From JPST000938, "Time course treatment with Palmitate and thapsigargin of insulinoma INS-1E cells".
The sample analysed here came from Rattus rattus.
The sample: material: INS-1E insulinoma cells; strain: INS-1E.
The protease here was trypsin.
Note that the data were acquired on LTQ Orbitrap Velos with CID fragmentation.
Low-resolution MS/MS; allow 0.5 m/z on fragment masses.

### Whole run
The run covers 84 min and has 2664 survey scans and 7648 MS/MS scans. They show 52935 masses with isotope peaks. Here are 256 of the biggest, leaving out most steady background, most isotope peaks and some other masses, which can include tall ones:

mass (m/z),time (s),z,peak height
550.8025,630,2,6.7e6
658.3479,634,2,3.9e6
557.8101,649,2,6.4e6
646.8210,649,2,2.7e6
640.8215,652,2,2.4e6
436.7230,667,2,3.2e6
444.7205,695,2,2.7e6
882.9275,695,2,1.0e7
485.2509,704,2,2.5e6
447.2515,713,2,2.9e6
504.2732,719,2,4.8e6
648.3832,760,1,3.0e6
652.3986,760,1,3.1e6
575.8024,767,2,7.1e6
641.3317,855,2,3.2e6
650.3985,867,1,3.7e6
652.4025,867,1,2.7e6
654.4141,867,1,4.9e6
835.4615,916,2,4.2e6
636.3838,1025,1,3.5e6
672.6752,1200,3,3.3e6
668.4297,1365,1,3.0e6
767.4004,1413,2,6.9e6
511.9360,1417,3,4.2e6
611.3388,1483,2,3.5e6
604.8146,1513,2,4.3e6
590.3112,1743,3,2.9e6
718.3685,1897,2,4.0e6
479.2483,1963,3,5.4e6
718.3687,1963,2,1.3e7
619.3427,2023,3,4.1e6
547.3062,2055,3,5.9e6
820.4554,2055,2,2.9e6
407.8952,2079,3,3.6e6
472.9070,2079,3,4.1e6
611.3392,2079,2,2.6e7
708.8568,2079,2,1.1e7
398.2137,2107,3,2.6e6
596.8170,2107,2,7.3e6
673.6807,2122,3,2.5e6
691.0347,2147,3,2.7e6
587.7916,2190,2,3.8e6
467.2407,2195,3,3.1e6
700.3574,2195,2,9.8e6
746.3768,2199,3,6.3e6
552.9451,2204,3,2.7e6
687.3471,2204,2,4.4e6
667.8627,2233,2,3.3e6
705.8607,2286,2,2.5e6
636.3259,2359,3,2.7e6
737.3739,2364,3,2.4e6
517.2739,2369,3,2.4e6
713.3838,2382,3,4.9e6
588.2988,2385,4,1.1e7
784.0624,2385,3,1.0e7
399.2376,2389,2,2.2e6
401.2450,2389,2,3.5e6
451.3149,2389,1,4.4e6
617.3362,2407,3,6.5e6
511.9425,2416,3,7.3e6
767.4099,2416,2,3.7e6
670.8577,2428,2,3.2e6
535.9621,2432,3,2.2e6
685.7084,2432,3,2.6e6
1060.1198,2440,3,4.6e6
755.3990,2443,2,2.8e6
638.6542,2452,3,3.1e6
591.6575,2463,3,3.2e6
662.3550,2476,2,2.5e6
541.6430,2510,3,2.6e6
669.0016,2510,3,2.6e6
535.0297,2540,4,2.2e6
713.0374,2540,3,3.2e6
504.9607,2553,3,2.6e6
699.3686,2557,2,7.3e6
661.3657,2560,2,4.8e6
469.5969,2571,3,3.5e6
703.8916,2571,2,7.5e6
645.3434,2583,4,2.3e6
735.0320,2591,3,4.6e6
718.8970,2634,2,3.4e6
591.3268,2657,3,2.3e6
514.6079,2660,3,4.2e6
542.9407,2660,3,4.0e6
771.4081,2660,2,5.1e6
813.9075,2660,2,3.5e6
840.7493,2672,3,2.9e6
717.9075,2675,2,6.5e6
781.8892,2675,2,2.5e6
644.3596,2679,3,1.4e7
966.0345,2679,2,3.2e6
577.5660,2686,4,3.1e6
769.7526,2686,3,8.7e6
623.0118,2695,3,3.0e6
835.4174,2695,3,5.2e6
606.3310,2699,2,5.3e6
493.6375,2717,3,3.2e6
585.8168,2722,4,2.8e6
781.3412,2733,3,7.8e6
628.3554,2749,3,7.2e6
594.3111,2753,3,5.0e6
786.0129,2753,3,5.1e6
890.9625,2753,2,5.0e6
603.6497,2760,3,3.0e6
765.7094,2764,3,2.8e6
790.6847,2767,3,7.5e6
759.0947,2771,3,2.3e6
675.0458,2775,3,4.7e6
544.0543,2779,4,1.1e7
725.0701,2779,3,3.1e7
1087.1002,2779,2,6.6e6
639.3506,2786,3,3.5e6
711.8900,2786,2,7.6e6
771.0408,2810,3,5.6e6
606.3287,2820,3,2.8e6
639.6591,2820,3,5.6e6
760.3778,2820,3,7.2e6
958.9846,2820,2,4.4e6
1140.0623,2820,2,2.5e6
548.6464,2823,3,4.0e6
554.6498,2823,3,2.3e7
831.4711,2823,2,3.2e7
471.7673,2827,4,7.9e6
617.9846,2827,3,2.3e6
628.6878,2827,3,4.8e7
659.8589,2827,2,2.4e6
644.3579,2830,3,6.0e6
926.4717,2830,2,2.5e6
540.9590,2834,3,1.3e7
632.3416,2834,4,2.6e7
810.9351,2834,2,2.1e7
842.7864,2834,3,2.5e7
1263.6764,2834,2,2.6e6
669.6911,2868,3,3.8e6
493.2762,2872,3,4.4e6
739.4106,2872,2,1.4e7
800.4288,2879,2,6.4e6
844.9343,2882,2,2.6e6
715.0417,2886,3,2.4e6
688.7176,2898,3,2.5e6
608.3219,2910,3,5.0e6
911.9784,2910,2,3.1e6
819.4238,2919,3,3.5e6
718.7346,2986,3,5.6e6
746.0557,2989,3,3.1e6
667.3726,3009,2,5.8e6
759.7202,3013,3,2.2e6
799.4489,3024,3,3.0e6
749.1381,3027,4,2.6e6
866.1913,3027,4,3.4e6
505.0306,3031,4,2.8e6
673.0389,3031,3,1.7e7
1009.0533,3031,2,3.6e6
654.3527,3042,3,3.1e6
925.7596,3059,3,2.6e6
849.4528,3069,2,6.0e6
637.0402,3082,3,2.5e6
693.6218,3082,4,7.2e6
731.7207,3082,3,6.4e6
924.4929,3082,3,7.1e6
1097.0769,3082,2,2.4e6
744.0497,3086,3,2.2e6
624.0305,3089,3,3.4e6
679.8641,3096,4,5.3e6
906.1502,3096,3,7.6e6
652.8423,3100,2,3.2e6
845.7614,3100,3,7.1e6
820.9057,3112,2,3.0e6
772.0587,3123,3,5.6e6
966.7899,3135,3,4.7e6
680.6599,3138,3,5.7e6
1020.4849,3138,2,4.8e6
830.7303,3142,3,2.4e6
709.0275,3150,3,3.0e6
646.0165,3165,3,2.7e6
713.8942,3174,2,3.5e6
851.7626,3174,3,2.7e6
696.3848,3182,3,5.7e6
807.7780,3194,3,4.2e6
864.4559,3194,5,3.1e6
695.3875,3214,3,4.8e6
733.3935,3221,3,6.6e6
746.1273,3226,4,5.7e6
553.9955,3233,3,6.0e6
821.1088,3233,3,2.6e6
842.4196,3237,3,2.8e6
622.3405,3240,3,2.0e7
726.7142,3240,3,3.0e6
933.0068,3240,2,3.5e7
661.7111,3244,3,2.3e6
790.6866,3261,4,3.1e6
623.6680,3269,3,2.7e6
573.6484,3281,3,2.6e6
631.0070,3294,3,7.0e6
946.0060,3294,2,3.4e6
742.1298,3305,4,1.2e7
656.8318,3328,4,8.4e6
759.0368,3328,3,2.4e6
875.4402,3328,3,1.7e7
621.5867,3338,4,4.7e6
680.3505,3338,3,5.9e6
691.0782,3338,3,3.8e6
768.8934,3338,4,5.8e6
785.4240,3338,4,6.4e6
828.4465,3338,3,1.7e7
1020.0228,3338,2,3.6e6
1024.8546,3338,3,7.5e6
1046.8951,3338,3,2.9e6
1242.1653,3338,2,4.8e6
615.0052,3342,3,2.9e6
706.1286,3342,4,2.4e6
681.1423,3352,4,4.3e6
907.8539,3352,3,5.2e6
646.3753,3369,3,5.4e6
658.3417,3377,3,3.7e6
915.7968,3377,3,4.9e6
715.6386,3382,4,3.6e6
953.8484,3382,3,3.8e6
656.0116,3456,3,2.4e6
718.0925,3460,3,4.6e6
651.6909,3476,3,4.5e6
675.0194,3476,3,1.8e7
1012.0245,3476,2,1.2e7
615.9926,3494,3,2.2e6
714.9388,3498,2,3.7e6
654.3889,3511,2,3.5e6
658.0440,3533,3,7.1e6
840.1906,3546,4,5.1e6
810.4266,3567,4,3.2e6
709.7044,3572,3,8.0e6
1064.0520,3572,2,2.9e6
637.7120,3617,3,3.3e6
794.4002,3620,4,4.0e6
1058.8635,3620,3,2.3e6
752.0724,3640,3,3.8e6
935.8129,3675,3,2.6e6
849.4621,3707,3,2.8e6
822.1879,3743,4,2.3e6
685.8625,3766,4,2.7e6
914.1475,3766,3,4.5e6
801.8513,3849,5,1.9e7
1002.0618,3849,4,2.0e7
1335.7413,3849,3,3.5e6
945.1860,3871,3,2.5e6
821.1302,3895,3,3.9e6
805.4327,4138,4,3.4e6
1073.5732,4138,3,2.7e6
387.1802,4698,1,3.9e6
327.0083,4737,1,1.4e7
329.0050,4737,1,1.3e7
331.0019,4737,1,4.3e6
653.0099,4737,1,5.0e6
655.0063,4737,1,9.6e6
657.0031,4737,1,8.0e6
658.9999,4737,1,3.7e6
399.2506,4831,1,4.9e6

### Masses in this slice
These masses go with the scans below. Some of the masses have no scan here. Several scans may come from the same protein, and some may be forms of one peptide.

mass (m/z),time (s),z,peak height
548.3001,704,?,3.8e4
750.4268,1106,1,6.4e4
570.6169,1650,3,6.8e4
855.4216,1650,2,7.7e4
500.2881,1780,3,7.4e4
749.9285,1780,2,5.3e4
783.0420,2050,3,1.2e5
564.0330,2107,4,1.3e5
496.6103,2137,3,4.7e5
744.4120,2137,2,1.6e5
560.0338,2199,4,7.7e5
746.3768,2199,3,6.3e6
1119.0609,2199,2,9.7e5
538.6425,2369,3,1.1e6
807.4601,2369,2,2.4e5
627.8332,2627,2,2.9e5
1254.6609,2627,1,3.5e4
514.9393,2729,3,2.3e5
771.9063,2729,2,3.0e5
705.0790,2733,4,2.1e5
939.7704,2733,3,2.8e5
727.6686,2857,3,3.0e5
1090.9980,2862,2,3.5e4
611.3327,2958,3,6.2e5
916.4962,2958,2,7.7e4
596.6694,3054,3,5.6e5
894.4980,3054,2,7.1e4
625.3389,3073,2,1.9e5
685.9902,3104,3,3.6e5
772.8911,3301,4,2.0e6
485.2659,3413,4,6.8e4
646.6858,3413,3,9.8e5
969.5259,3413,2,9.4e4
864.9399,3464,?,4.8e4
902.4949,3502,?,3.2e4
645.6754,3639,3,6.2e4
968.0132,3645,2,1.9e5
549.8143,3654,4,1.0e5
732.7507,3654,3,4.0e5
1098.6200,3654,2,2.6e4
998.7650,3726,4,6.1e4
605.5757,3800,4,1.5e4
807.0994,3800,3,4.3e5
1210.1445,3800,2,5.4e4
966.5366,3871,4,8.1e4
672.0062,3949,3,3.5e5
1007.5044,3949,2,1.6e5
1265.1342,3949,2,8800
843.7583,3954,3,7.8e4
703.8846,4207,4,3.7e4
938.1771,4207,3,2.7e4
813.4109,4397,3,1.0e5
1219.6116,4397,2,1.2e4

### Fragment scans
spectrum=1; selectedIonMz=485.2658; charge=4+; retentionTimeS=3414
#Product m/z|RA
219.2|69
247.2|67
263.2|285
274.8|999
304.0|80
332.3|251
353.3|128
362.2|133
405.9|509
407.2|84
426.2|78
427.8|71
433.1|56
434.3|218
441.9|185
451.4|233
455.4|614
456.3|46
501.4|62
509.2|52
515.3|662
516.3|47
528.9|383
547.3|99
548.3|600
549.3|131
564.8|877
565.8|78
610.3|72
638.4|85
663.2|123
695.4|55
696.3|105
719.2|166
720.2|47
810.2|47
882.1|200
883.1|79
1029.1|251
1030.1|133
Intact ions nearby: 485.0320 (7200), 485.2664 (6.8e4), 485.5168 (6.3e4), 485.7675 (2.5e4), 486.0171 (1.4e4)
Putative peptide: (+304.21)-ELGDYFVFDPK(+304.21)
Est. probability: 99%
Identified fragments: 451.4 [y1 +K(+304.21)]; 548.3 [y2 +P]; 274.8 [y2^2]; 663.2 [y3 +D]; 332.3 [y3^2]; 810.2 [y4 +F]; 455.4 [y5^2 +V]; 528.9 [y6^2 +F]; 610.3 [y7^2 +Y]; 696.3 [y9^2 +GD]; 547.3 [b2 +(+304.21)-EL]; 719.2 [b4 +GD]; 882.1 [b5 +Y]; 441.9 [b5^2]; 515.3 [b6^2 +F]; 564.8 [b7^2 +V]; 638.4 [b8^2 +F]; 405.9 [y4^2 or a1]; 434.3 [b1 or y1-17]; 549.3 [y2+i]; 720.2 [b4+i]; 883.1 [b5+i]

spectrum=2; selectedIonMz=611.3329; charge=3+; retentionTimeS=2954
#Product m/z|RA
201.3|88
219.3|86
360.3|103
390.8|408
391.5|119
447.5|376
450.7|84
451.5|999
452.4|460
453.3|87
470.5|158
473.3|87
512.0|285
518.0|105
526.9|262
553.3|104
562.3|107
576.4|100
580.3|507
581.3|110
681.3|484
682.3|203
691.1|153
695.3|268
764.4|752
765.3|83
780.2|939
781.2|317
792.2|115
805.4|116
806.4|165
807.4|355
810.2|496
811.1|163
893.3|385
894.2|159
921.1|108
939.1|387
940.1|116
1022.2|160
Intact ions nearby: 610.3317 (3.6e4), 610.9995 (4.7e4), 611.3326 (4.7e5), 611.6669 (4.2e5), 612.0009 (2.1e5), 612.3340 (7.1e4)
Putative peptide: (+304.21)-FTQVLEDDEK(+304.21)
Est. probability: 99%
Identified fragments: 580.3 [y2 +EK(+304.21)]; 695.3 [y3 +D]; 810.2 [y4 +D]; 939.1 [y5 +E]; 470.5 [y5^2]; 526.9 [y6^2 +L]; 576.4 [y7^2 +V]; 553.3 [b2 +(+304.21)-FT]; 681.3 [b3 +Q]; 780.2 [b4 +V]; 893.3 [b5 +L]; 447.5 [b5^2]; 512.0 [b6^2 +E]; 792.2 [y4-18]; 691.1 [y9^2 or b9^2]; 581.3 [y2+i]; 682.3 [b3+i]; 781.2 [b4+i]; 811.1 [y4+i]; 894.2 [b5+i]; 940.1 [y5+i]

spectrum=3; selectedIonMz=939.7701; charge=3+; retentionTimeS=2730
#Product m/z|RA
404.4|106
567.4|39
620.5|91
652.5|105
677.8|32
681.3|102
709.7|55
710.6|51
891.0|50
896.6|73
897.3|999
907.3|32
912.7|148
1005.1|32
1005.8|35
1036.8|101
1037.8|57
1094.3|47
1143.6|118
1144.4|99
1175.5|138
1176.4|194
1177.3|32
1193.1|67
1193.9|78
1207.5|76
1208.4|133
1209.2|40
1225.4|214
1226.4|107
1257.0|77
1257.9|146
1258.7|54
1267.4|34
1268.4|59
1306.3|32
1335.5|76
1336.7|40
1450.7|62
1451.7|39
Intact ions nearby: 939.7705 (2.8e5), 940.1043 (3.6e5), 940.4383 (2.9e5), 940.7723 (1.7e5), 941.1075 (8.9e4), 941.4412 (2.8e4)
Putative peptide: (+304.21)-VYNPQNAEDDM(+15.99)IEM(+15.99)EEERLR
Est. probability: 90%
Identified fragments: 1207.5 [y19^2]; 404.4 [b1 +(+304.21)-V]; 567.4 [b2 +Y]; 681.3 [b3 +N]; 1335.5 [b9]; 1450.7 [b10 +D]; 1336.7 [b9+i]; 1451.7 [b10+i]

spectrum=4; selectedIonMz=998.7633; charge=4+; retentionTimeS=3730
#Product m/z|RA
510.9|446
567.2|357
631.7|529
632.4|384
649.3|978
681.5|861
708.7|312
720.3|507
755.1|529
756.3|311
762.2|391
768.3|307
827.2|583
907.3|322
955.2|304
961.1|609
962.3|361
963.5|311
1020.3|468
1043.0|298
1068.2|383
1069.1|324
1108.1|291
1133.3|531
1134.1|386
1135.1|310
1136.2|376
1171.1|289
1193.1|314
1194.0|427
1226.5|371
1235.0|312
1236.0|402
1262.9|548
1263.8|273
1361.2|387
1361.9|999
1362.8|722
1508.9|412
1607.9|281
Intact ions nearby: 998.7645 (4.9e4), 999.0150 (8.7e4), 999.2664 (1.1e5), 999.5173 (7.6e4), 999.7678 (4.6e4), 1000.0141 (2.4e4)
Putative peptide: (+304.21)-LFDLRADQELLMYSHDNIIC(+57.02)GITSVAFSRSGR selected as M+3
Est. probability: 50%
Other possibilities: anything else (50%)
Identified fragments: 510.9 [b6^2]; 827.2 [b18^3]

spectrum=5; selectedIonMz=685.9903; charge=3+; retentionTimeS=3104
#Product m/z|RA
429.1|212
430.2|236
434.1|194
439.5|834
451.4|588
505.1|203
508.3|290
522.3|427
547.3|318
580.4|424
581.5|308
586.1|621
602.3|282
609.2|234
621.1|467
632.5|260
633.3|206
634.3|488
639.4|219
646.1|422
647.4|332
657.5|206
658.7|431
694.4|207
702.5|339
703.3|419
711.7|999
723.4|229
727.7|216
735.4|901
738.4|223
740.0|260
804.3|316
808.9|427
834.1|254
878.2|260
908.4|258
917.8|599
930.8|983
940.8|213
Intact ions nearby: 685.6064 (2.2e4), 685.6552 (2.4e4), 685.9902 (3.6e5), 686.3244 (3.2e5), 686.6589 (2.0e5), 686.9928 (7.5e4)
Putative peptide: none found

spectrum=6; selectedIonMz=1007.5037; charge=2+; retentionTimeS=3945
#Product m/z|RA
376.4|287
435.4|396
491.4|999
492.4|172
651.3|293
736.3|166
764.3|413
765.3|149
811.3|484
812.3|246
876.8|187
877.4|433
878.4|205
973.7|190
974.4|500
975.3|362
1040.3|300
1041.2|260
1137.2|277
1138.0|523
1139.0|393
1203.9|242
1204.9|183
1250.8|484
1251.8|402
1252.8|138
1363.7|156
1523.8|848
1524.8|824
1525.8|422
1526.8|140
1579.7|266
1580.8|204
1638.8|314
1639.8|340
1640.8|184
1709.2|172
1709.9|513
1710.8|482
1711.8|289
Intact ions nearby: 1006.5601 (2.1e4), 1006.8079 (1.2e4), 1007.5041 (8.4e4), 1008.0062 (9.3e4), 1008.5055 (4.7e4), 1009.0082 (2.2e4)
Putative peptide: (+304.21)-ADC(+57.02)ILYYGFGDIFR
Est. probability: 99%
Identified fragments: 435.4 [y3 +IFR]; 811.3 [y7]; 974.4 [y8 +Y]; 1137.2 [y9 +Y]; 1250.8 [y10 +L]; 1363.7 [y11 +I]; 1523.8 [y12 +C(+57.02)]; 1638.8 [y13 +D]; 376.4 [b1 +(+304.21)-A]; 491.4 [b2 +D]; 651.3 [b3 +C(+57.02)]; 764.3 [b4 +I]; 877.4 [b5 +L]; 1040.3 [b6 +Y]; 1579.7 [b11]; 736.3 [a4 or y6-18]; 492.4 [b2+i]; 765.3 [b4+i]; 812.3 [y7+i]; 878.4 [b5+i]; 975.3 [y8+i]; 1251.8 [y10+i]; 1524.8 [y12+i]; 1580.8 [b11+i]; 1639.8 [y13+i]

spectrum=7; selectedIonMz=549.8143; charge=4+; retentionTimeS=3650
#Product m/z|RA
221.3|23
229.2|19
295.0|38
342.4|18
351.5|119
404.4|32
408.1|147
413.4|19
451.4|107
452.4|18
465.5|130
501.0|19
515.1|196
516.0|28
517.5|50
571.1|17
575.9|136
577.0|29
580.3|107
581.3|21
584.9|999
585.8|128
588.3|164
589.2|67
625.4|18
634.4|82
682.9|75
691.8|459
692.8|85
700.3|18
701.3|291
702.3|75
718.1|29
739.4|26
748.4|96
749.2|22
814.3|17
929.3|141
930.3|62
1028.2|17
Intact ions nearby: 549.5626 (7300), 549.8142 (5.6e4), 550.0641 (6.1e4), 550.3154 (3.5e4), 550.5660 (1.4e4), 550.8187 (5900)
Putative peptide: (+304.21)-VLALLDVPDM(+15.99)TQEK(+304.21)
Est. probability: 99%
Identified fragments: 451.4 [y1 +K(+304.21)]; 580.3 [y2 +E]; 584.9 [y7^2]; 634.4 [y8^2 +V]; 691.8 [y9^2 +D]; 748.4 [y10^2 +L]; 404.4 [b1 +(+304.21)-V]; 517.5 [b2 +L]; 588.3 [b3 +A]; 701.3 [b4 +L]; 351.5 [b4^2]; 408.1 [b5^2 +L]; 465.5 [b6^2 +D]; 515.1 [b7^2 +V]; 575.9 [y7-18^2]; 682.9 [y9-18^2]; 739.4 [y10-18^2]; 452.4 [y1+i]; 581.3 [y2+i]; 589.2 [b3+i]; 702.3 [b4+i]

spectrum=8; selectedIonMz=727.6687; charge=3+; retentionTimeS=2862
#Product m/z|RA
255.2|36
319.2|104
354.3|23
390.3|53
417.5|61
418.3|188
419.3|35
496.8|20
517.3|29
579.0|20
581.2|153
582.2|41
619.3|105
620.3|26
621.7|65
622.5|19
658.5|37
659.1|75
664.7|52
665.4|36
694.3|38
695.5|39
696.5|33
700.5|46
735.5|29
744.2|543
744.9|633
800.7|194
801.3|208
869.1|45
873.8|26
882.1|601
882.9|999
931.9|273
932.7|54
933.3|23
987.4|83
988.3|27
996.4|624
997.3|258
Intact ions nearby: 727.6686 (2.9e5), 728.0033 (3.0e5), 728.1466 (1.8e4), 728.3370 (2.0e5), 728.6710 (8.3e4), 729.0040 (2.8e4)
Putative peptide: (+42.01)-M(+15.99)EVYIPSFRHEDSDLER
Est. probability: 99%
Identified fragments: 619.3 [y5]; 744.2 [y12^2]; 801.3 [y13^2 +I]; 931.9 [y15^2 +VY]; 996.4 [y16^2 +E]; 319.2 [b2 +(+42.01)-M(+15.99)E]; 418.3 [b3 +V]; 581.2 [b4 +Y]; 694.3 [b5 +I]; 735.5 [y12-18^2]; 987.4 [y16-18^2]; 390.3 [a3]; 882.9 [b14^2 or y14^2]; 419.3 [b3+i]; 582.2 [b4+i]; 620.3 [y5+i]

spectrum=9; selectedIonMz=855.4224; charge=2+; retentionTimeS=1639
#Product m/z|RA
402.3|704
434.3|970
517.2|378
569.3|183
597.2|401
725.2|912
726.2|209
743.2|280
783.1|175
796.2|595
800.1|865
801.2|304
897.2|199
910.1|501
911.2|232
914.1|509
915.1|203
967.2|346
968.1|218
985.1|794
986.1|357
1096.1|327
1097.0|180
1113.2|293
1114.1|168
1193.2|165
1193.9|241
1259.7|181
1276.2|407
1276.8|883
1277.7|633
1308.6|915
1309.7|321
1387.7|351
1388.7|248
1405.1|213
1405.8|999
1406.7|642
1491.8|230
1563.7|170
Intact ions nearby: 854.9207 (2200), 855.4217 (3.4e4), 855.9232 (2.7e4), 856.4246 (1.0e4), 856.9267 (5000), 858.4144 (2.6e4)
Putative peptide: (+304.21)-EYQANGPEDLNR
Est. probability: 99%
Identified fragments: 402.3 [y3 +LNR]; 517.2 [y4 +D]; 743.2 [y6 +PE]; 800.1 [y7 +G]; 914.1 [y8 +N]; 985.1 [y9 +A]; 1113.2 [y10 +Q]; 1276.2 [y11 +Y]; 434.3 [b1 +(+304.21)-E]; 597.2 [b2 +Y]; 725.2 [b3 +Q]; 796.2 [b4 +A]; 910.1 [b5 +N]; 967.2 [b6 +G]; 1193.2 [b8 +PE]; 1308.6 [b9 +D]; 783.1 [y7-17]; 897.2 [y8-17]; 569.3 [a2]; 726.2 [b3+i]; 801.2 [y7+i]; 911.2 [b5+i]; 915.1 [y8+i]; 968.1 [b6+i]; 986.1 [y9+i]; 1114.1 [y10+i]; 1309.7 [b9+i]

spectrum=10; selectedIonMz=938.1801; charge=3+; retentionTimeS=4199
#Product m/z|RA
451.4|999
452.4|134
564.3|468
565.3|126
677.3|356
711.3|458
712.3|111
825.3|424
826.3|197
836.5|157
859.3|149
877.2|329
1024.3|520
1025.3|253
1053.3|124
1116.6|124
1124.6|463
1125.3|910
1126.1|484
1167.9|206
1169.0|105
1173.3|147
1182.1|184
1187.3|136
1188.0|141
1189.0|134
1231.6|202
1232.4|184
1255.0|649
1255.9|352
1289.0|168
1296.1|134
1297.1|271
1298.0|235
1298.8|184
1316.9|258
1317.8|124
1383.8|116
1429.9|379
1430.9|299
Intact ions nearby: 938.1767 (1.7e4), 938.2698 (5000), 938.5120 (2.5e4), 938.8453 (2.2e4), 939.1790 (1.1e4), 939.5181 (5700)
Putative peptide: (+304.21)-STAISLFYELSENDLNFIK(+304.21)
Est. probability: 99%
Identified fragments: 451.4 [y1 +K(+304.21)]; 711.3 [y3 +FI]; 825.3 [y4 +N]; 1383.8 [y9]; 677.3 [b4]; 1316.9 [b9]; 1429.9 [b10 +L]; 1182.1 [b18^2]; 859.3 [b6-18]; 564.3 [y2 or b3]; 1125.3 [y16^2 or b17^2]; 452.4 [y1+i]; 712.3 [y3+i]; 826.3 [y4+i]; 1317.8 [b9+i]; 1430.9 [b10+i]

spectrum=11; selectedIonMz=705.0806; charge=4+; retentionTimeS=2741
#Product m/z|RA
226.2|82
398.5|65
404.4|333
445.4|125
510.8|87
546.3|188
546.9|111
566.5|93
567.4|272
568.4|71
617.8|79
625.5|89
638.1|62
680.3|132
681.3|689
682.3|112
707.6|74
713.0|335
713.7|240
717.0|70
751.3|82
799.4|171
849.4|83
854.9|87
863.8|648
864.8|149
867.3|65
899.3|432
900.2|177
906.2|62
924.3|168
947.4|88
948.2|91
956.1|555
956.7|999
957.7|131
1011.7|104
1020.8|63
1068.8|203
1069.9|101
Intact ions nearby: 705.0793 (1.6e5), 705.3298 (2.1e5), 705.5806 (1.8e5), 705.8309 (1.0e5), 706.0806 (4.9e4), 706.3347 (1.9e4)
The same neutral mass as scan 3, in a different charge state and at about the same time. Recurring here: scan 3's b1, b2 and b3.
Putative peptide: (+304.21)-VYNPQNAEDDM(+15.99)IEM(+15.99)EEERLR
Est. probability: 90%
Identified fragments: 863.8 [y13^2]; 899.3 [y14^2 +A]; 956.7 [y15^2 +N]; 638.1 [y15^3]; 1068.8 [y17^2 +PQ]; 713.0 [y17^3]; 751.3 [y18^3 +N]; 404.4 [b1 +(+304.21)-V]; 567.4 [b2 +Y]; 681.3 [b3 +N]; 854.9 [y13-18^2]; 947.4 [y15-18^2]; 717.0 [b10-18^2]; 799.4 [y12^2 or b11^2]; 568.4 [b2+i]; 682.3 [b3+i]

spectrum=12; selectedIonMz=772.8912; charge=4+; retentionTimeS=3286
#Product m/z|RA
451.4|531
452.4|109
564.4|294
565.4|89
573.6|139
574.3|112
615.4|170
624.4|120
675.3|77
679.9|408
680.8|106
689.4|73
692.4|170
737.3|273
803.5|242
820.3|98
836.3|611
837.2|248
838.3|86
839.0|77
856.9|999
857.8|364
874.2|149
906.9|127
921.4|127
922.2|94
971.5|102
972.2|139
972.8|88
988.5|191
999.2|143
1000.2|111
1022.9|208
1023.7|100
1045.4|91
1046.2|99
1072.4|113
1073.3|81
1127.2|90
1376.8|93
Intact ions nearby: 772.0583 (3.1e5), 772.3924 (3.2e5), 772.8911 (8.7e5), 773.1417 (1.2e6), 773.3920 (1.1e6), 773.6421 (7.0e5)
Putative peptide: (+304.21)-GFEVVYM(+15.99)TEP(+15.99)IDEYC(+57.02)VQQLK(+304.21)
Est. probability: 65%
Other possibilities: anything else (35%)
Identified fragments: 451.4 [y1 +K(+304.21)]; 564.4 [y2 +L]; 692.4 [y3 +Q]; 820.3 [y4 +Q]; 856.9 [y11^2]; 921.4 [y12^2 +E]; 972.2 [y13^2 +T]; 1045.4 [y14^2 +M(+15.99)]; 1127.2 [y15^2 +Y]; 737.3 [b4]; 836.3 [b5 +V]; 624.4 [b8^2 +YM(+15.99)T]; 1376.8 [b9 +E]; 675.3 [y3-17]; 803.5 [y4-17]; 452.4 [y1+i]; 565.4 [y2+i]; 837.2 [b5+i]

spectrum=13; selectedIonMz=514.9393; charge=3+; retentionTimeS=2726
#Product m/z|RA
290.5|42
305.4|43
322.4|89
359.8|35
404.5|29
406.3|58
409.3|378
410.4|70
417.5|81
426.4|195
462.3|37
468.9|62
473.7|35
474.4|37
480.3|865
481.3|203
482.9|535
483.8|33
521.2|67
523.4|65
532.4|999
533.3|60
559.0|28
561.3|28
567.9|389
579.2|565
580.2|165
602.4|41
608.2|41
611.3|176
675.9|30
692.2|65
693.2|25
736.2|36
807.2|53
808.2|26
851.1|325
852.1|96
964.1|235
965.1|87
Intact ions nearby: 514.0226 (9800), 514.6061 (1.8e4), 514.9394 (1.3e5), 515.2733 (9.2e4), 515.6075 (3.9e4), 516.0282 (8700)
Putative peptide: (+304.21)-TDSQDLVASFR
Est. probability: 99%
Identified fragments: 322.4 [y2 +FR]; 409.3 [y3 +S]; 480.3 [y4 +A]; 579.2 [y5 +V]; 692.2 [y6 +L]; 406.3 [b1 +(+304.21)-T]; 521.2 [b2 +D]; 608.2 [b3 +S]; 736.2 [b4 +Q]; 851.1 [b5 +D]; 426.4 [b5^2]; 482.9 [b6^2 +L]; 532.4 [b7^2 +V]; 567.9 [b8^2 +A]; 611.3 [b9^2 +S]; 417.5 [b5-18^2]; 473.7 [b6-18^2]; 602.4 [b9-18^2]; 675.9 [b10-18^2]; 410.4 [y3+i]; 481.3 [y4+i]; 693.2 [y6+i]; 852.1 [b5+i]

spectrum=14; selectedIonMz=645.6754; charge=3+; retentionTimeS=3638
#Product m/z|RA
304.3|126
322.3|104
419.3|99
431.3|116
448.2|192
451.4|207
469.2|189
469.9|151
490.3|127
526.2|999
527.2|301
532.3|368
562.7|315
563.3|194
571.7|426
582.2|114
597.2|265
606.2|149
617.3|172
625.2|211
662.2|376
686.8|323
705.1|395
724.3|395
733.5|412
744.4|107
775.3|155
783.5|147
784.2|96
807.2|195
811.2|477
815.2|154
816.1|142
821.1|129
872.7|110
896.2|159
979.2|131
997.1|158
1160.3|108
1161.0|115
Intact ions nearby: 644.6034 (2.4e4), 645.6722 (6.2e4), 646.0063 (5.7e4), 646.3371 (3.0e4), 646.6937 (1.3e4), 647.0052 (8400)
Putative peptide: (+304.21)-VETVYTYLVDGESR
Est. probability: 90%
Identified fragments: 448.2 [y4]; 563.3 [y5 +D]; 662.2 [y6 +V]; 775.3 [y7 +L]; 469.9 [y8^2 +Y]; 733.5 [b4]; 686.8 [b9^2]; 744.4 [b10^2 +D]; 571.7 [b7-18^2]; 606.2 [a3]

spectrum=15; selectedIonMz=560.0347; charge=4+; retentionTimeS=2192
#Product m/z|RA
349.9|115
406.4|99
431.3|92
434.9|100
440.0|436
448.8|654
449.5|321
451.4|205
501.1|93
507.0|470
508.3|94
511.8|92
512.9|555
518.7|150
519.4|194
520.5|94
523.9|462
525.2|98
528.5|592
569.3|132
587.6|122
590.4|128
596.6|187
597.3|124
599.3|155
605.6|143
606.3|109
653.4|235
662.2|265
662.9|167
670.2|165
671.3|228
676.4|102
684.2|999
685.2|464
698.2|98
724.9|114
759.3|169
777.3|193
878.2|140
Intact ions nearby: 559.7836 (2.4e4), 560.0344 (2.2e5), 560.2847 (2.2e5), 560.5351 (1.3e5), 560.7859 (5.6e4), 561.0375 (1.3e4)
Putative peptide: (+304.21)-TYDPSGDSTLPTC(+57.02)SK(+304.21)
Est. probability: 99%
Identified fragments: 451.4 [y1 +K(+304.21)]; 698.2 [y3 +C(+57.02)S]; 448.8 [y5^2 +PT]; 599.3 [y8^2 +STL]; 777.3 [y12^2]; 406.4 [b1 +(+304.21)-T]; 569.3 [b2 +Y]; 684.2 [b3 +D]; 671.3 [b10^2]; 685.2 [b3+i]

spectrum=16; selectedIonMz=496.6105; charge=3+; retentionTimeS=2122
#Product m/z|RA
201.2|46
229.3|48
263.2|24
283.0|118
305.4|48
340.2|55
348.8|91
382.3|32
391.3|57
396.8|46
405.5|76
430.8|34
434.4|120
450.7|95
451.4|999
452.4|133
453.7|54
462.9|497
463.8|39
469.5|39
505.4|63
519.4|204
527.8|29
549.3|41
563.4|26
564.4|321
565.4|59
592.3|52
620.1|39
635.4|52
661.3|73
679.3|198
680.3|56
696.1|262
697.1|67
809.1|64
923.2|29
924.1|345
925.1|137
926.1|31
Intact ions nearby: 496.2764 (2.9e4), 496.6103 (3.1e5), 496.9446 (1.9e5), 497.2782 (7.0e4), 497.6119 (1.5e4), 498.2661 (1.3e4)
Putative peptide: (+304.21)-EDM(+15.99)IDIK(+304.21)
Est. probability: 99%
Identified fragments: 451.4 [y1 +K(+304.21)]; 564.4 [y2 +I]; 283.0 [y2^2]; 679.3 [y3 +D]; 340.2 [y3^2]; 527.8 [y6^2 +DM(+15.99)I]; 549.3 [b2 +(+304.21)-ED]; 696.1 [b3 +M(+15.99)]; 348.8 [b3^2]; 809.1 [b4 +I]; 924.1 [b5 +D]; 462.9 [b5^2]; 661.3 [y3-18]; 453.7 [b5-18^2]; 434.4 [b1 or y1-17]; 519.4 [b6^2 or y6-17^2]; 452.4 [y1+i]; 565.4 [y2+i]; 680.3 [y3+i]; 697.1 [b3+i]; 925.1 [b5+i]

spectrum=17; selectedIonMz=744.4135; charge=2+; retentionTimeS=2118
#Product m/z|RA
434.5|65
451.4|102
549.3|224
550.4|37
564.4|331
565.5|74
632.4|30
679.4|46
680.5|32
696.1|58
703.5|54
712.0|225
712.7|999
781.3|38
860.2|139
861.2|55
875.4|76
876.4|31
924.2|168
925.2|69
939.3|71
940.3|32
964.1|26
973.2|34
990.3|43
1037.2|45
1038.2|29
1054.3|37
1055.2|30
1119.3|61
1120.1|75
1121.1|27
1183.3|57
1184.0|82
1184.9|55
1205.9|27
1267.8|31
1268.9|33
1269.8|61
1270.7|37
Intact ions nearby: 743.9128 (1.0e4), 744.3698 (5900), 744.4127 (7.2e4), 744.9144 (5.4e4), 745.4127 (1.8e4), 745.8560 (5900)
The same neutral mass as scan 16, in a different charge state and at about the same time. The peaks in common include scan 16's b2, b5, y1, y2 and y3.
Putative peptide: (+304.21)-EDM(+15.99)IDIK(+304.21)
Est. probability: 99%
Identified fragments: 451.4 [y1 +K(+304.21)]; 564.4 [y2 +I]; 679.4 [y3 +D]; 549.3 [b2 +(+304.21)-ED]; 924.2 [b5 +M(+15.99)ID]; 550.4 [b2+i]; 565.5 [y2+i]; 925.2 [b5+i]

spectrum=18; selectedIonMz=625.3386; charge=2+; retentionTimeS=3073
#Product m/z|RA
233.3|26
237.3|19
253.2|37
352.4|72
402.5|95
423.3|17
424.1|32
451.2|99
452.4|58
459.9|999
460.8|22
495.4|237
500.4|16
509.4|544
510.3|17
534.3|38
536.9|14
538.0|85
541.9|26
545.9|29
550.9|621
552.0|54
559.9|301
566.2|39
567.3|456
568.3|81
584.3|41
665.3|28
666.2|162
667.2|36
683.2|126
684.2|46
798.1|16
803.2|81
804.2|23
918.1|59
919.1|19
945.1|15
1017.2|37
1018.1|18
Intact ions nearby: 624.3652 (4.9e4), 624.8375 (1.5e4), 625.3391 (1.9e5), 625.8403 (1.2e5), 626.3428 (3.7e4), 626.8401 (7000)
Putative peptide: (+304.21)-FDVHDVTL
Est. probability: 99%
Identified fragments: 584.3 [y5]; 683.2 [y6 +V]; 567.3 [b2 +(+304.21)-FD]; 666.2 [b3 +V]; 803.2 [b4 +H]; 402.5 [b4^2]; 918.1 [b5 +D]; 459.9 [b5^2]; 509.4 [b6^2 +V]; 559.9 [b7^2 +T]; 566.2 [y5-18]; 665.3 [y6-18]; 424.1 [a1]; 568.3 [b2+i]; 667.2 [b3+i]; 684.2 [y6+i]; 804.2 [b4+i]; 919.1 [b5+i]

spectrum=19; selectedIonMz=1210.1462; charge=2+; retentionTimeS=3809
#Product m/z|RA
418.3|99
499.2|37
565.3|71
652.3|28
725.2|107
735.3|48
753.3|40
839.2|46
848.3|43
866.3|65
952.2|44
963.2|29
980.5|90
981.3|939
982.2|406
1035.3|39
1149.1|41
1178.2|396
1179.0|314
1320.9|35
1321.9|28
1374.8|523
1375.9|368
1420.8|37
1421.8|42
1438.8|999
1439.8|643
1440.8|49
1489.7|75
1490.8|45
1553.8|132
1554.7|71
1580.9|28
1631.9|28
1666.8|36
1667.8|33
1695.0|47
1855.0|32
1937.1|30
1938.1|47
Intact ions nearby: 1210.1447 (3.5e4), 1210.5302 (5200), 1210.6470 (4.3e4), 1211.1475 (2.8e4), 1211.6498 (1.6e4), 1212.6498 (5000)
Putative peptide: (+304.21)-LFSTLDPELM(+15.99)LNPENLPR
Est. probability: 99%
Identified fragments: 499.2 [y4]; 725.2 [y6 +PE]; 839.2 [y7 +N]; 952.2 [y8 +L]; 1438.8 [y12]; 1553.8 [y13 +D]; 1855.0 [y16 +STL]; 418.3 [b1 +(+304.21)-L]; 565.3 [b2 +F]; 652.3 [b3 +S]; 753.3 [b4 +T]; 866.3 [b5 +L]; 981.3 [b6 +D]; 1580.9 [b11]; 1695.0 [b12 +N]; 1420.8 [y12-18]; 735.3 [b4-18]; 848.3 [b5-18]; 982.2 [b6+i]; 1439.8 [y12+i]; 1554.7 [y13+i]

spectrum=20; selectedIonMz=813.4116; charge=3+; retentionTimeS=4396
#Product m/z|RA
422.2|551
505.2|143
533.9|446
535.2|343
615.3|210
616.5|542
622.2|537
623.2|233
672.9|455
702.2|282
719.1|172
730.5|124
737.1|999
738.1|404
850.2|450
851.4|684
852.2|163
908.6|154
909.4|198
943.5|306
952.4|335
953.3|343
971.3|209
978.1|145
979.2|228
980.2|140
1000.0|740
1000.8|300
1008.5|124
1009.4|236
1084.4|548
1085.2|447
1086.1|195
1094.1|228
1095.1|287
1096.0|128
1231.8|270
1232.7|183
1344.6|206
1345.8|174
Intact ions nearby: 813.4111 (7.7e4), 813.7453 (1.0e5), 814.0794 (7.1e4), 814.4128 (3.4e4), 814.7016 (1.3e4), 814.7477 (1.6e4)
Putative peptide: (+304.21)-FYSPATIFIDEIDSIC(+57.02)SR
Est. probability: 99%
Identified fragments: 422.2 [y3 +C(+57.02)SR]; 535.2 [y4 +I]; 622.2 [y5 +S]; 737.1 [y6 +D]; 850.2 [y7 +I]; 979.2 [y8 +E]; 615.3 [b2 +(+304.21)-FY]; 702.2 [b3 +S]; 971.3 [b6 +PAT]; 1084.4 [b7 +I]; 1231.8 [b8 +F]; 1344.6 [b9 +I]; 672.9 [b9^2]; 730.5 [b10^2 +D]; 851.4 [b12^2 +EI]; 909.4 [b13^2 +D]; 952.4 [b14^2 +S]; 1009.4 [b15^2 +I]; 719.1 [y6-18]; 1000.0 [b15-18^2]; 943.5 [b14-18^2 or a6]; 623.2 [y5+i]; 738.1 [y6+i]; 980.2 [y8+i]; 1085.2 [b7+i]; 1232.7 [b8+i]; 1345.8 [b9+i]

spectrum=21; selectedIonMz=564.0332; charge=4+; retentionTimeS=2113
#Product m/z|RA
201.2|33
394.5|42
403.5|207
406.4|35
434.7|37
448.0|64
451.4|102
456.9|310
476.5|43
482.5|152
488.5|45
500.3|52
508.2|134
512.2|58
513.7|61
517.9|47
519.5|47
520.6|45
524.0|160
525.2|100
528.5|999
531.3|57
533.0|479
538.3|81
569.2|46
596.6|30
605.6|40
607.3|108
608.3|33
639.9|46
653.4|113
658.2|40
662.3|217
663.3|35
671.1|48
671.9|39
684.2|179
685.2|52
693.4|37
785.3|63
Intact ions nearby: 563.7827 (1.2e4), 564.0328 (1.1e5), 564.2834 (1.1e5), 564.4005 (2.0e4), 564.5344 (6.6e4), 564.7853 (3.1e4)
Against scan 15, the neutral mass is about 15.99 Da heavier. Recurring here: that scan's b1, b2, b3 and y1. Moved by the same mass, divided by the ion's charge: that scan's y5^2 to 456.9, y8^2 to 607.3, y12^2 to 785.3.
Putative peptide: (+304.21)-TYDPSGDSTLP(+15.99)TC(+57.02)SK(+304.21)
Est. probability: 70%
Other possibilities: anything else (30%)
Identified fragments: 451.4 [y1 +K(+304.21)]; 538.3 [y2 +S]; 456.9 [y5^2 +P(+15.99)TC(+57.02)]; 607.3 [y8^2 +STL]; 693.4 [y10^2 +GD]; 785.3 [y12^2 +PS]; 406.4 [b1 +(+304.21)-T]; 569.2 [b2 +Y]; 684.2 [b3 +D]; 662.3 [b10-18^2]; 685.2 [b3+i]

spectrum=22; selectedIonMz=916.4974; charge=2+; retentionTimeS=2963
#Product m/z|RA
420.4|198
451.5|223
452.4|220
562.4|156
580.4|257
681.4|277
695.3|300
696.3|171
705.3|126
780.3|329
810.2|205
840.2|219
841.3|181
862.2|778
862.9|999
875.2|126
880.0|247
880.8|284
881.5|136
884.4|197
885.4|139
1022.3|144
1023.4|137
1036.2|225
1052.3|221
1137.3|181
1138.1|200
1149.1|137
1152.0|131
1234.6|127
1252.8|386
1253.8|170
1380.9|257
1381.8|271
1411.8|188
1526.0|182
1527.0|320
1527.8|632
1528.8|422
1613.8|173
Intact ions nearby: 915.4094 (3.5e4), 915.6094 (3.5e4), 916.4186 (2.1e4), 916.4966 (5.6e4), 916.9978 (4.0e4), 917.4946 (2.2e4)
Same neutral mass as scan 2, at another charge and at about the same time. Shared peaks include that scan's b3, b4, y2, y3 and y4.
Putative peptide: (+304.21)-FTQVLEDDEK(+304.21)
Est. probability: 99%
Identified fragments: 451.5 [y1 +K(+304.21)]; 580.4 [y2 +E]; 695.3 [y3 +D]; 810.2 [y4 +D]; 1380.9 [y9]; 681.4 [b3 +(+304.21)-FTQ]; 780.3 [b4 +V]; 1252.8 [b8]; 1381.8 [b9 +E]; 562.4 [y2-18]; 1234.6 [b8-18]; 696.3 [y3+i]; 1253.8 [b8+i]

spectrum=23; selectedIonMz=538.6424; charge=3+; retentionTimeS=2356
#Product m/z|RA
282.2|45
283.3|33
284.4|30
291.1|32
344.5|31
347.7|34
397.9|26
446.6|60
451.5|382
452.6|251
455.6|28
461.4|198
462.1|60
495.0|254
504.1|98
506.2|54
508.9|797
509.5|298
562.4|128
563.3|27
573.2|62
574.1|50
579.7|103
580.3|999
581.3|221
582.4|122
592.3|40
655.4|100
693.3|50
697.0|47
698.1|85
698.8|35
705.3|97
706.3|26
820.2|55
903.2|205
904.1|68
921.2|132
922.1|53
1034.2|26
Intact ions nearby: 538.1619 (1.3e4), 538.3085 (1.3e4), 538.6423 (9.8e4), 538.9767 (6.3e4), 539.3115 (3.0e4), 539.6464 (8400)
Putative peptide: (+304.21)-ADTIDTIEK(+304.21)
Est. probability: 99%
Identified fragments: 451.5 [y1 +K(+304.21)]; 580.3 [y2 +E]; 693.3 [y3 +I]; 397.9 [y4^2 +T]; 562.4 [y7^2 +TID]; 592.3 [b3 +(+304.21)-ADT]; 705.3 [b4 +I]; 820.2 [b5 +D]; 921.2 [b6 +T]; 461.4 [b6^2]; 508.9 [b7-18^2]; 573.2 [b8-18^2]; 581.3 [y2+i]; 706.3 [b4+i]; 922.1 [b6+i]

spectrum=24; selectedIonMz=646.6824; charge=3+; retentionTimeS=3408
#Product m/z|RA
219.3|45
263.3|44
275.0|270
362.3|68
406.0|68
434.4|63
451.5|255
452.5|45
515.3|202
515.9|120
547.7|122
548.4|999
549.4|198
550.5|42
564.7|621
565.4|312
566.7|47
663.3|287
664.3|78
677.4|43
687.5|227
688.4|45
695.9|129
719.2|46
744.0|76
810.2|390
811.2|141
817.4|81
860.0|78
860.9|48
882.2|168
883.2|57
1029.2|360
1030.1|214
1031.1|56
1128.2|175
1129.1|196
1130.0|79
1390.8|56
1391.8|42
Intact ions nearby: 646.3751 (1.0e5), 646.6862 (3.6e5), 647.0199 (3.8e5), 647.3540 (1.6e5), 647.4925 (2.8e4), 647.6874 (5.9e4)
Same neutral mass as scan 1, at another charge and at about the same time. Shared peaks include scan 1's b5, b6^2, b7^2, y1, y2, y2^2, y3 and y4.
Putative peptide: (+304.21)-ELGDYFVFDPK(+304.21)
Est. probability: 90%
Identified fragments: 451.5 [y1 +K(+304.21)]; 548.4 [y2 +P]; 275.0 [y2^2]; 663.3 [y3 +D]; 810.2 [y4 +F]; 719.2 [b4]; 882.2 [b5 +Y]; 1029.2 [b6 +F]; 515.3 [b6^2]; 564.7 [b7^2 +V]; 1390.8 [b9 +FD]; 695.9 [b9^2]; 452.5 [y1+i]; 549.4 [y2+i]; 664.3 [y3+i]; 811.2 [y4+i]; 883.2 [b5+i]; 1030.1 [b6+i]

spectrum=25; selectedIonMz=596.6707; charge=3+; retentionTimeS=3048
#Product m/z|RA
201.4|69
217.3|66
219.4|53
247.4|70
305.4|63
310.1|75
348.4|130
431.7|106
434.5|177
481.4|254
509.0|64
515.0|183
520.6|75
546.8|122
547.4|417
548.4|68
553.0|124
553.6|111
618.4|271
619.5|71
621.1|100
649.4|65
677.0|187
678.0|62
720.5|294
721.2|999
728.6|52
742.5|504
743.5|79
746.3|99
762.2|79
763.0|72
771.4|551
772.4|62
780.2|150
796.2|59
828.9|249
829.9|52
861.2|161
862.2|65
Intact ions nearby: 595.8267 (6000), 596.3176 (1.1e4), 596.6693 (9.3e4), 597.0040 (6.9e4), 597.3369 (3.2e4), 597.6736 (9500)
Putative peptide: (+304.21)-EIAQDFK(+304.21)TDL
Est. probability: 99%
Identified fragments: 434.5 [b1 +(+304.21)-E]; 547.4 [b2 +I]; 618.4 [b3 +A]; 746.3 [b4 +Q]; 431.7 [b5^2 +D]; 721.2 [b7^2 +FK(+304.21)]; 771.4 [b8^2 +T]; 828.9 [b9^2 +D]; 548.4 [b2+i]; 619.5 [b3+i]

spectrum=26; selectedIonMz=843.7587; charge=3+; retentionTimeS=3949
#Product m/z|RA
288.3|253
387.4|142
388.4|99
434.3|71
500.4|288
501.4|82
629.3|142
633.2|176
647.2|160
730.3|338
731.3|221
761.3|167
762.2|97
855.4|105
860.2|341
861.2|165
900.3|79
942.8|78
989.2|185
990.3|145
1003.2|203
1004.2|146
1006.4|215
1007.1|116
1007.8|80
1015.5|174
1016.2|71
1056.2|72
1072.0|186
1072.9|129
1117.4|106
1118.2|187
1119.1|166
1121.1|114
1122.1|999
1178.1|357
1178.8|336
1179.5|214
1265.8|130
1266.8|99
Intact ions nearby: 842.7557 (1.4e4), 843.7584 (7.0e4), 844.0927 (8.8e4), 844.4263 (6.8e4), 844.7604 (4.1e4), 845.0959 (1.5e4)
Putative peptide: (+304.21)-ENVNVEEM(+15.99)FNC(+57.02)ITELVLR
Est. probability: 99%
Identified fragments: 288.3 [y2 +LR]; 387.4 [y3 +V]; 500.4 [y4 +L]; 629.3 [y5 +E]; 730.3 [y6 +T]; 1003.2 [y8 +C(+57.02)I]; 1117.4 [y9 +N]; 434.3 [b1 +(+304.21)-E]; 647.2 [b3 +NV]; 761.3 [b4 +N]; 860.2 [b5 +V]; 989.2 [b6 +E]; 900.3 [b12^2]; 1015.5 [b14^2 +TE]; 1072.0 [b15^2 +L]; 1178.1 [b17^2 +VL]; 1006.4 [b14-18^2]; 633.2 [y10^2 or b8^2]; 501.4 [y4+i]; 762.2 [b4+i]; 861.2 [b5+i]; 990.3 [b6+i]; 1004.2 [y8+i]

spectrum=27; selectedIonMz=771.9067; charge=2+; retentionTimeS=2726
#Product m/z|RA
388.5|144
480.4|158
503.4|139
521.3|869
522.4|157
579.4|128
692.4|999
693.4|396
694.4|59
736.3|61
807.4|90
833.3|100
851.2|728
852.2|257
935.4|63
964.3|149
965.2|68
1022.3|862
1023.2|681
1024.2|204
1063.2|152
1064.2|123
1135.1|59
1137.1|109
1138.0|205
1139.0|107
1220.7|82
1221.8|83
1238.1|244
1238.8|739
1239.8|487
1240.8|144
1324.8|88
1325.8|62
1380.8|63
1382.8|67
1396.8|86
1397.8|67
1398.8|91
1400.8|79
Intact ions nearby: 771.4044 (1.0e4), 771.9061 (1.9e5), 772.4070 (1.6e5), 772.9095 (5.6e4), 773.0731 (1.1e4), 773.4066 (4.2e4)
Same neutral mass as scan 13, in a different charge state and at about the same time. Recurring here: that scan's b2, b4, b5, y4, y5 and y6.
Putative peptide: (+304.21)-TDSQDLVASFR
Est. probability: 99%
Identified fragments: 480.4 [y4]; 579.4 [y5 +V]; 692.4 [y6 +L]; 807.4 [y7 +D]; 935.4 [y8 +Q]; 1022.3 [y9 +S]; 521.3 [b2 +(+304.21)-TD]; 736.3 [b4 +SQ]; 851.2 [b5 +D]; 964.3 [b6 +L]; 1063.2 [b7 +V]; 833.3 [b5-18]; 522.4 [b2+i]; 693.4 [y6+i]; 852.2 [b5+i]; 965.2 [b6+i]; 1023.2 [y9+i]; 1064.2 [b7+i]

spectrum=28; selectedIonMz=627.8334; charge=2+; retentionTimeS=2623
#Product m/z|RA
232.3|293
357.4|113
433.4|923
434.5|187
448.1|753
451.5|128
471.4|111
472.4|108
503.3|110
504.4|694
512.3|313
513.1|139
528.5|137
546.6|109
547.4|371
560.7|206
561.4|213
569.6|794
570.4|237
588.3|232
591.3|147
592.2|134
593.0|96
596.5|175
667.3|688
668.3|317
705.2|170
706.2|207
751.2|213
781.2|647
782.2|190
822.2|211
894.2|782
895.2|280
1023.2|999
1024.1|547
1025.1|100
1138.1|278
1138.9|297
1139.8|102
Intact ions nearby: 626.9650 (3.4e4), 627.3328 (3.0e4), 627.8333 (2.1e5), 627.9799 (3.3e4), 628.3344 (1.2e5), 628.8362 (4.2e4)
Putative peptide: (+304.21)-QAYNLENV
Est. probability: 99%
Identified fragments: 588.3 [y5]; 751.2 [y6 +Y]; 822.2 [y7 +A]; 433.4 [b1 +(+304.21)-Q]; 504.4 [b2 +A]; 667.3 [b3 +Y]; 781.2 [b4 +N]; 894.2 [b5 +L]; 434.5 [b1+i]; 668.3 [b3+i]; 782.2 [b4+i]; 895.2 [b5+i]

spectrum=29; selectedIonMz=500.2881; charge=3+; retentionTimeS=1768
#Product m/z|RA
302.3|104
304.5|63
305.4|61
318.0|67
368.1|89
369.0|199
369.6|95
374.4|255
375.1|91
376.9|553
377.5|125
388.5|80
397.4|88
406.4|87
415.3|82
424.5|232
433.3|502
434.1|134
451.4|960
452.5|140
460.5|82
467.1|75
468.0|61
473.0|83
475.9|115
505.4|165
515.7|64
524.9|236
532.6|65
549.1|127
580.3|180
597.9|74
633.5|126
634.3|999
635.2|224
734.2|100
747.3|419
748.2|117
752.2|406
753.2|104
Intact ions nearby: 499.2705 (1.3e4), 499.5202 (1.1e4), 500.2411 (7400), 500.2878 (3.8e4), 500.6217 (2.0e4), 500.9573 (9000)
Putative peptide: (+304.21)-TVEIN(+0.98)GEK(+304.21)
Est. probability: 95%
Identified fragments: 580.3 [y2 +EK(+304.21)]; 752.2 [y4 +N(+0.98)G]; 376.9 [y4^2]; 433.3 [y5^2 +I]; 505.4 [b2 +(+304.21)-TV]; 634.3 [b3 +E]; 747.3 [b4 +I]; 374.4 [b4^2]; 460.5 [b6^2 +N(+0.98)G]; 524.9 [b7^2 +E]; 515.7 [b7-18^2]; 451.4 [y1 or b6-18^2]; 635.2 [b3+i]; 748.2 [b4+i]; 753.2 [y4+i]

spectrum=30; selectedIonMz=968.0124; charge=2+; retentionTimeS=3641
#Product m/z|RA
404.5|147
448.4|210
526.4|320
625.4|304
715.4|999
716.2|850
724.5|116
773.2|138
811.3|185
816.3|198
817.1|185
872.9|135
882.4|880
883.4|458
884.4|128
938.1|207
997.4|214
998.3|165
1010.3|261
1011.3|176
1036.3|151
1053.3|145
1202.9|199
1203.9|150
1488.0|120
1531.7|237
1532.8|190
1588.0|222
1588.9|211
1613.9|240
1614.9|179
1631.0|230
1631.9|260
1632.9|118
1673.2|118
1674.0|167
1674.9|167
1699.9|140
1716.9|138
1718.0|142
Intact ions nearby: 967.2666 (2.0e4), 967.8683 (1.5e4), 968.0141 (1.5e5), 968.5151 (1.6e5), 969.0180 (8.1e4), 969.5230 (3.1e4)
Putative peptide: unknown

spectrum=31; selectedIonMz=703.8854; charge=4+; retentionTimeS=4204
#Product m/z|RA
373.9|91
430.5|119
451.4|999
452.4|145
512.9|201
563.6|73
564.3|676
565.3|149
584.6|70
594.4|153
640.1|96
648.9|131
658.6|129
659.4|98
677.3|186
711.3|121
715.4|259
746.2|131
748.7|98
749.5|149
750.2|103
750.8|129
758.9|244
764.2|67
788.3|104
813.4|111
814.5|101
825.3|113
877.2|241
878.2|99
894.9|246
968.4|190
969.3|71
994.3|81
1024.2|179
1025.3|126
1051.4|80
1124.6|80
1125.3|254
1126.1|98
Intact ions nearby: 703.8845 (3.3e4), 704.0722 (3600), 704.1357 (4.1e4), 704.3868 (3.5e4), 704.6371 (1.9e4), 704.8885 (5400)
Same neutral mass as scan 10, at another charge and at about the same time. Shared peaks include that scan's b4, y1, y3 and y4.
Putative peptide: (+304.21)-STAISLFYELSENDLNFIK(+304.21)
Est. probability: 99%
Identified fragments: 451.4 [y1 +K(+304.21)]; 564.3 [y2 +I]; 711.3 [y3 +F]; 825.3 [y4 +N]; 584.6 [y7^2 +NDL]; 648.9 [y8^2 +E]; 748.7 [y10^2 +LS]; 813.4 [y11^2 +E]; 894.9 [y12^2 +Y]; 968.4 [y13^2 +F]; 677.3 [b4]; 764.2 [b5 +S]; 877.2 [b6 +L]; 658.6 [b9^2 +FYE]; 715.4 [b10^2 +L]; 758.9 [b11^2 +S]; 994.3 [b15^2]; 1051.4 [b16^2 +N]; 746.2 [b5-18]; 1125.3 [y16^2 or b17^2]; 452.4 [y1+i]; 565.3 [y2+i]; 878.2 [b6+i]

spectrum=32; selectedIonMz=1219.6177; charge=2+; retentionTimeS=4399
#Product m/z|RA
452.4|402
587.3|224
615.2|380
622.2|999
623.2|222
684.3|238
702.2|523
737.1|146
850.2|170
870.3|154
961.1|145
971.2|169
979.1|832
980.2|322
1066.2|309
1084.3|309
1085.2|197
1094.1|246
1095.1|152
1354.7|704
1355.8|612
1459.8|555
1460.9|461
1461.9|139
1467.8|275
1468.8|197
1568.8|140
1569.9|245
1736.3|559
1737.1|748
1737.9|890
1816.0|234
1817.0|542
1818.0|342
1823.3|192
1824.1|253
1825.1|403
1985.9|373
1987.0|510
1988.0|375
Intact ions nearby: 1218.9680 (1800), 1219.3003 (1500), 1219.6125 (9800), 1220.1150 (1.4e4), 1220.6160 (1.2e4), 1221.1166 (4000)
Same neutral mass as scan 20, at another charge and at about the same time. Shared peaks include scan 20's b2, b3, b6, y5, y6 and y7.
Putative peptide: (+304.21)-FYSPATIFIDEIDSIC(+57.02)SR
Est. probability: 99%
Identified fragments: 622.2 [y5]; 737.1 [y6 +D]; 850.2 [y7 +I]; 1354.7 [y11]; 1467.8 [y12 +I]; 1568.8 [y13 +T]; 1737.1 [y15 +PA]; 1824.1 [y16 +S]; 1987.0 [y17 +Y]; 452.4 [b1 +(+304.21)-F]; 615.2 [b2 +Y]; 702.2 [b3 +S]; 870.3 [b5 +PA]; 971.2 [b6 +T]; 1459.8 [b10]; 1817.0 [b13 +EID]; 684.3 [b3-18]; 587.3 [a2]; 623.2 [y5+i]; 1355.8 [y11+i]; 1460.9 [b10+i]; 1468.8 [y12+i]; 1818.0 [b13+i]; 1988.0 [y17+i]

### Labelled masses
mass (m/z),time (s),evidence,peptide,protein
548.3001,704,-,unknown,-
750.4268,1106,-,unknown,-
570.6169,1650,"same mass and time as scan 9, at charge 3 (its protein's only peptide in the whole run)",(+304.21)-EYQANGPEDLNR,Dstn (rests on one peptide)
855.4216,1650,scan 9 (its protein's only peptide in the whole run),(+304.21)-EYQANGPEDLNR,Dstn (rests on one peptide)
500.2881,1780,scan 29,(+304.21)-TVEIN(+0.98)GEK(+304.21),Rab35
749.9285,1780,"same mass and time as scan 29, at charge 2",(+304.21)-TVEIN(+0.98)GEK(+304.21),Rab35
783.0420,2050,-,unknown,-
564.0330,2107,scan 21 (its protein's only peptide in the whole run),(+304.21)-TYDPSGDSTLP(+15.99)TC(+57.02)SK(+304.21) (uncertain),"Nop58, if the peptide is right (rests on one peptide)"
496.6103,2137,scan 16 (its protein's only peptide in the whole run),(+304.21)-EDM(+15.99)IDIK(+304.21),Rab6a (rests on one peptide)
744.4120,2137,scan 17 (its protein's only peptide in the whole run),(+304.21)-EDM(+15.99)IDIK(+304.21),Rab6a (rests on one peptide)
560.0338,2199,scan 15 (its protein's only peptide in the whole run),(+304.21)-TYDPSGDSTLPTC(+57.02)SK(+304.21),Nop58 (rests on one peptide)
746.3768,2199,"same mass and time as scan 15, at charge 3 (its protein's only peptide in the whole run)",(+304.21)-TYDPSGDSTLPTC(+57.02)SK(+304.21),Nop58 (rests on one peptide)
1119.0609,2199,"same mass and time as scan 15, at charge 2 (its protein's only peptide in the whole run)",(+304.21)-TYDPSGDSTLPTC(+57.02)SK(+304.21),Nop58 (rests on one peptide)
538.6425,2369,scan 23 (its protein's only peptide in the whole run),(+304.21)-ADTIDTIEK(+304.21),Usp15 (rests on one peptide)
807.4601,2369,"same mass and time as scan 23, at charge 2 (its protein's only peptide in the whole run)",(+304.21)-ADTIDTIEK(+304.21),Usp15 (rests on one peptide)
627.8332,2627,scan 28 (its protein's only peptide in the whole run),(+304.21)-QAYNLENV,Pbrm1 (rests on one peptide)
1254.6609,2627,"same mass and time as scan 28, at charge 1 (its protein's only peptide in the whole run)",(+304.21)-QAYNLENV,Pbrm1 (rests on one peptide)
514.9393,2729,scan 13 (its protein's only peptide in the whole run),(+304.21)-TDSQDLVASFR,Rbbp5 (rests on one peptide)
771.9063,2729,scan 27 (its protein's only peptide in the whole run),(+304.21)-TDSQDLVASFR,Rbbp5 (rests on one peptide)
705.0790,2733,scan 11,(+304.21)-VYNPQNAEDDM(+15.99)IEM(+15.99)EEERLR,Nucb2
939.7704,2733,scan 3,(+304.21)-VYNPQNAEDDM(+15.99)IEM(+15.99)EEERLR,Nucb2
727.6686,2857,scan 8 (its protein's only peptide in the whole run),(+42.01)-M(+15.99)EVYIPSFRHEDSDLER,Snx24 (rests on one peptide)
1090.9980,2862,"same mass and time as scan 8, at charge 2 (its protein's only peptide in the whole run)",(+42.01)-M(+15.99)EVYIPSFRHEDSDLER,Snx24 (rests on one peptide)
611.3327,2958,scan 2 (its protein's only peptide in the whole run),(+304.21)-FTQVLEDDEK(+304.21),Pds5b (rests on one peptide)
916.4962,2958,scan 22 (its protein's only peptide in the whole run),(+304.21)-FTQVLEDDEK(+304.21),Pds5b (rests on one peptide)
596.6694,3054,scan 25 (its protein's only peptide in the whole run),(+304.21)-EIAQDFK(+304.21)TDL,Histone H3.1 (Q6LED0) (or a close relative) (rests on one peptide)
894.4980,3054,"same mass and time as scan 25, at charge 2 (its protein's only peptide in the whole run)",(+304.21)-EIAQDFK(+304.21)TDL,Histone H3.1 (Q6LED0) (or a close relative) (rests on one peptide)
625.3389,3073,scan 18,(+304.21)-FDVHDVTL,Eef2
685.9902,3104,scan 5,unknown,-
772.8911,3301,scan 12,(+304.21)-GFEVVYM(+15.99)TEP(+15.99)IDEYC(+57.02)VQQLK(+304.21) (uncertain),"Hsp90ab1, if the peptide is right"
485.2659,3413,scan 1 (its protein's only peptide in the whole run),(+304.21)-ELGDYFVFDPK(+304.21),Diaph1 (rests on one peptide)
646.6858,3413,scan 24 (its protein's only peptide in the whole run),(+304.21)-ELGDYFVFDPK(+304.21),Diaph1 (rests on one peptide)
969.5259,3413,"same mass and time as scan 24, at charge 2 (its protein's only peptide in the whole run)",(+304.21)-ELGDYFVFDPK(+304.21),Diaph1 (rests on one peptide)
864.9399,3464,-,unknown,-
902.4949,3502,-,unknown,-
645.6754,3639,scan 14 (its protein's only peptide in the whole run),(+304.21)-VETVYTYLVDGESR,Pde2a (rests on one peptide)
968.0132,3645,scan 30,unknown,-
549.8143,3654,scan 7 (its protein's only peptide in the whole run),(+304.21)-VLALLDVPDM(+15.99)TQEK(+304.21),Bpnt2 (rests on one peptide)
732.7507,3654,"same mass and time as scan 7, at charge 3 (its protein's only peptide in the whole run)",(+304.21)-VLALLDVPDM(+15.99)TQEK(+304.21),Bpnt2 (rests on one peptide)
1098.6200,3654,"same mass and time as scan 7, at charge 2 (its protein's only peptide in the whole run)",(+304.21)-VLALLDVPDM(+15.99)TQEK(+304.21),Bpnt2 (rests on one peptide)
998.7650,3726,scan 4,(+304.21)-LFDLRADQELLMYSHDNIIC(+57.02)GITSVAFSRSGR selected as M+3 (uncertain),"Gnb2, if the peptide is right"
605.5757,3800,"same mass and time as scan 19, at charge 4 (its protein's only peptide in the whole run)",(+304.21)-LFSTLDPELM(+15.99)LNPENLPR,Golga3 (rests on one peptide)
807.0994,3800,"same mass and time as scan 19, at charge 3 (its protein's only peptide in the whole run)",(+304.21)-LFSTLDPELM(+15.99)LNPENLPR,Golga3 (rests on one peptide)
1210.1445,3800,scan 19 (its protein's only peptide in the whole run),(+304.21)-LFSTLDPELM(+15.99)LNPENLPR,Golga3 (rests on one peptide)
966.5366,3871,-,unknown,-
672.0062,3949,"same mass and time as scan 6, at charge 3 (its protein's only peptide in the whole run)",(+304.21)-ADC(+57.02)ILYYGFGDIFR,Recql (rests on one peptide)
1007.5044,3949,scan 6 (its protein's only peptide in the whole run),(+304.21)-ADC(+57.02)ILYYGFGDIFR,Recql (rests on one peptide)
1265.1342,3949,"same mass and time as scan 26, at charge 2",(+304.21)-ENVNVEEM(+15.99)FNC(+57.02)ITELVLR,Rab35
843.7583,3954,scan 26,(+304.21)-ENVNVEEM(+15.99)FNC(+57.02)ITELVLR,Rab35
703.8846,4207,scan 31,(+304.21)-STAISLFYELSENDLNFIK(+304.21),Eef2
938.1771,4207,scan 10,(+304.21)-STAISLFYELSENDLNFIK(+304.21),Eef2
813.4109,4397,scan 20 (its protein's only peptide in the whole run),(+304.21)-FYSPATIFIDEIDSIC(+57.02)SR,Katna1 (rests on one peptide)
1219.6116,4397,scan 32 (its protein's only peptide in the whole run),(+304.21)-FYSPATIFIDEIDSIC(+57.02)SR,Katna1 (rests on one peptide)

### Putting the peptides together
- Scans 10, 18 and 31: 2 peptides of Elongation factor 2 (Eef2, P05197, Rattus norvegicus). These scans cover residues 72-90 and 702-709 of its 858 residues.
- Scans 26 and 29: 2 peptides of Ras-related protein Rab-35 (Rab35, Q5U316, Rattus norvegicus). These scans cover residues 49-56 and 153-170 of its 201 residues.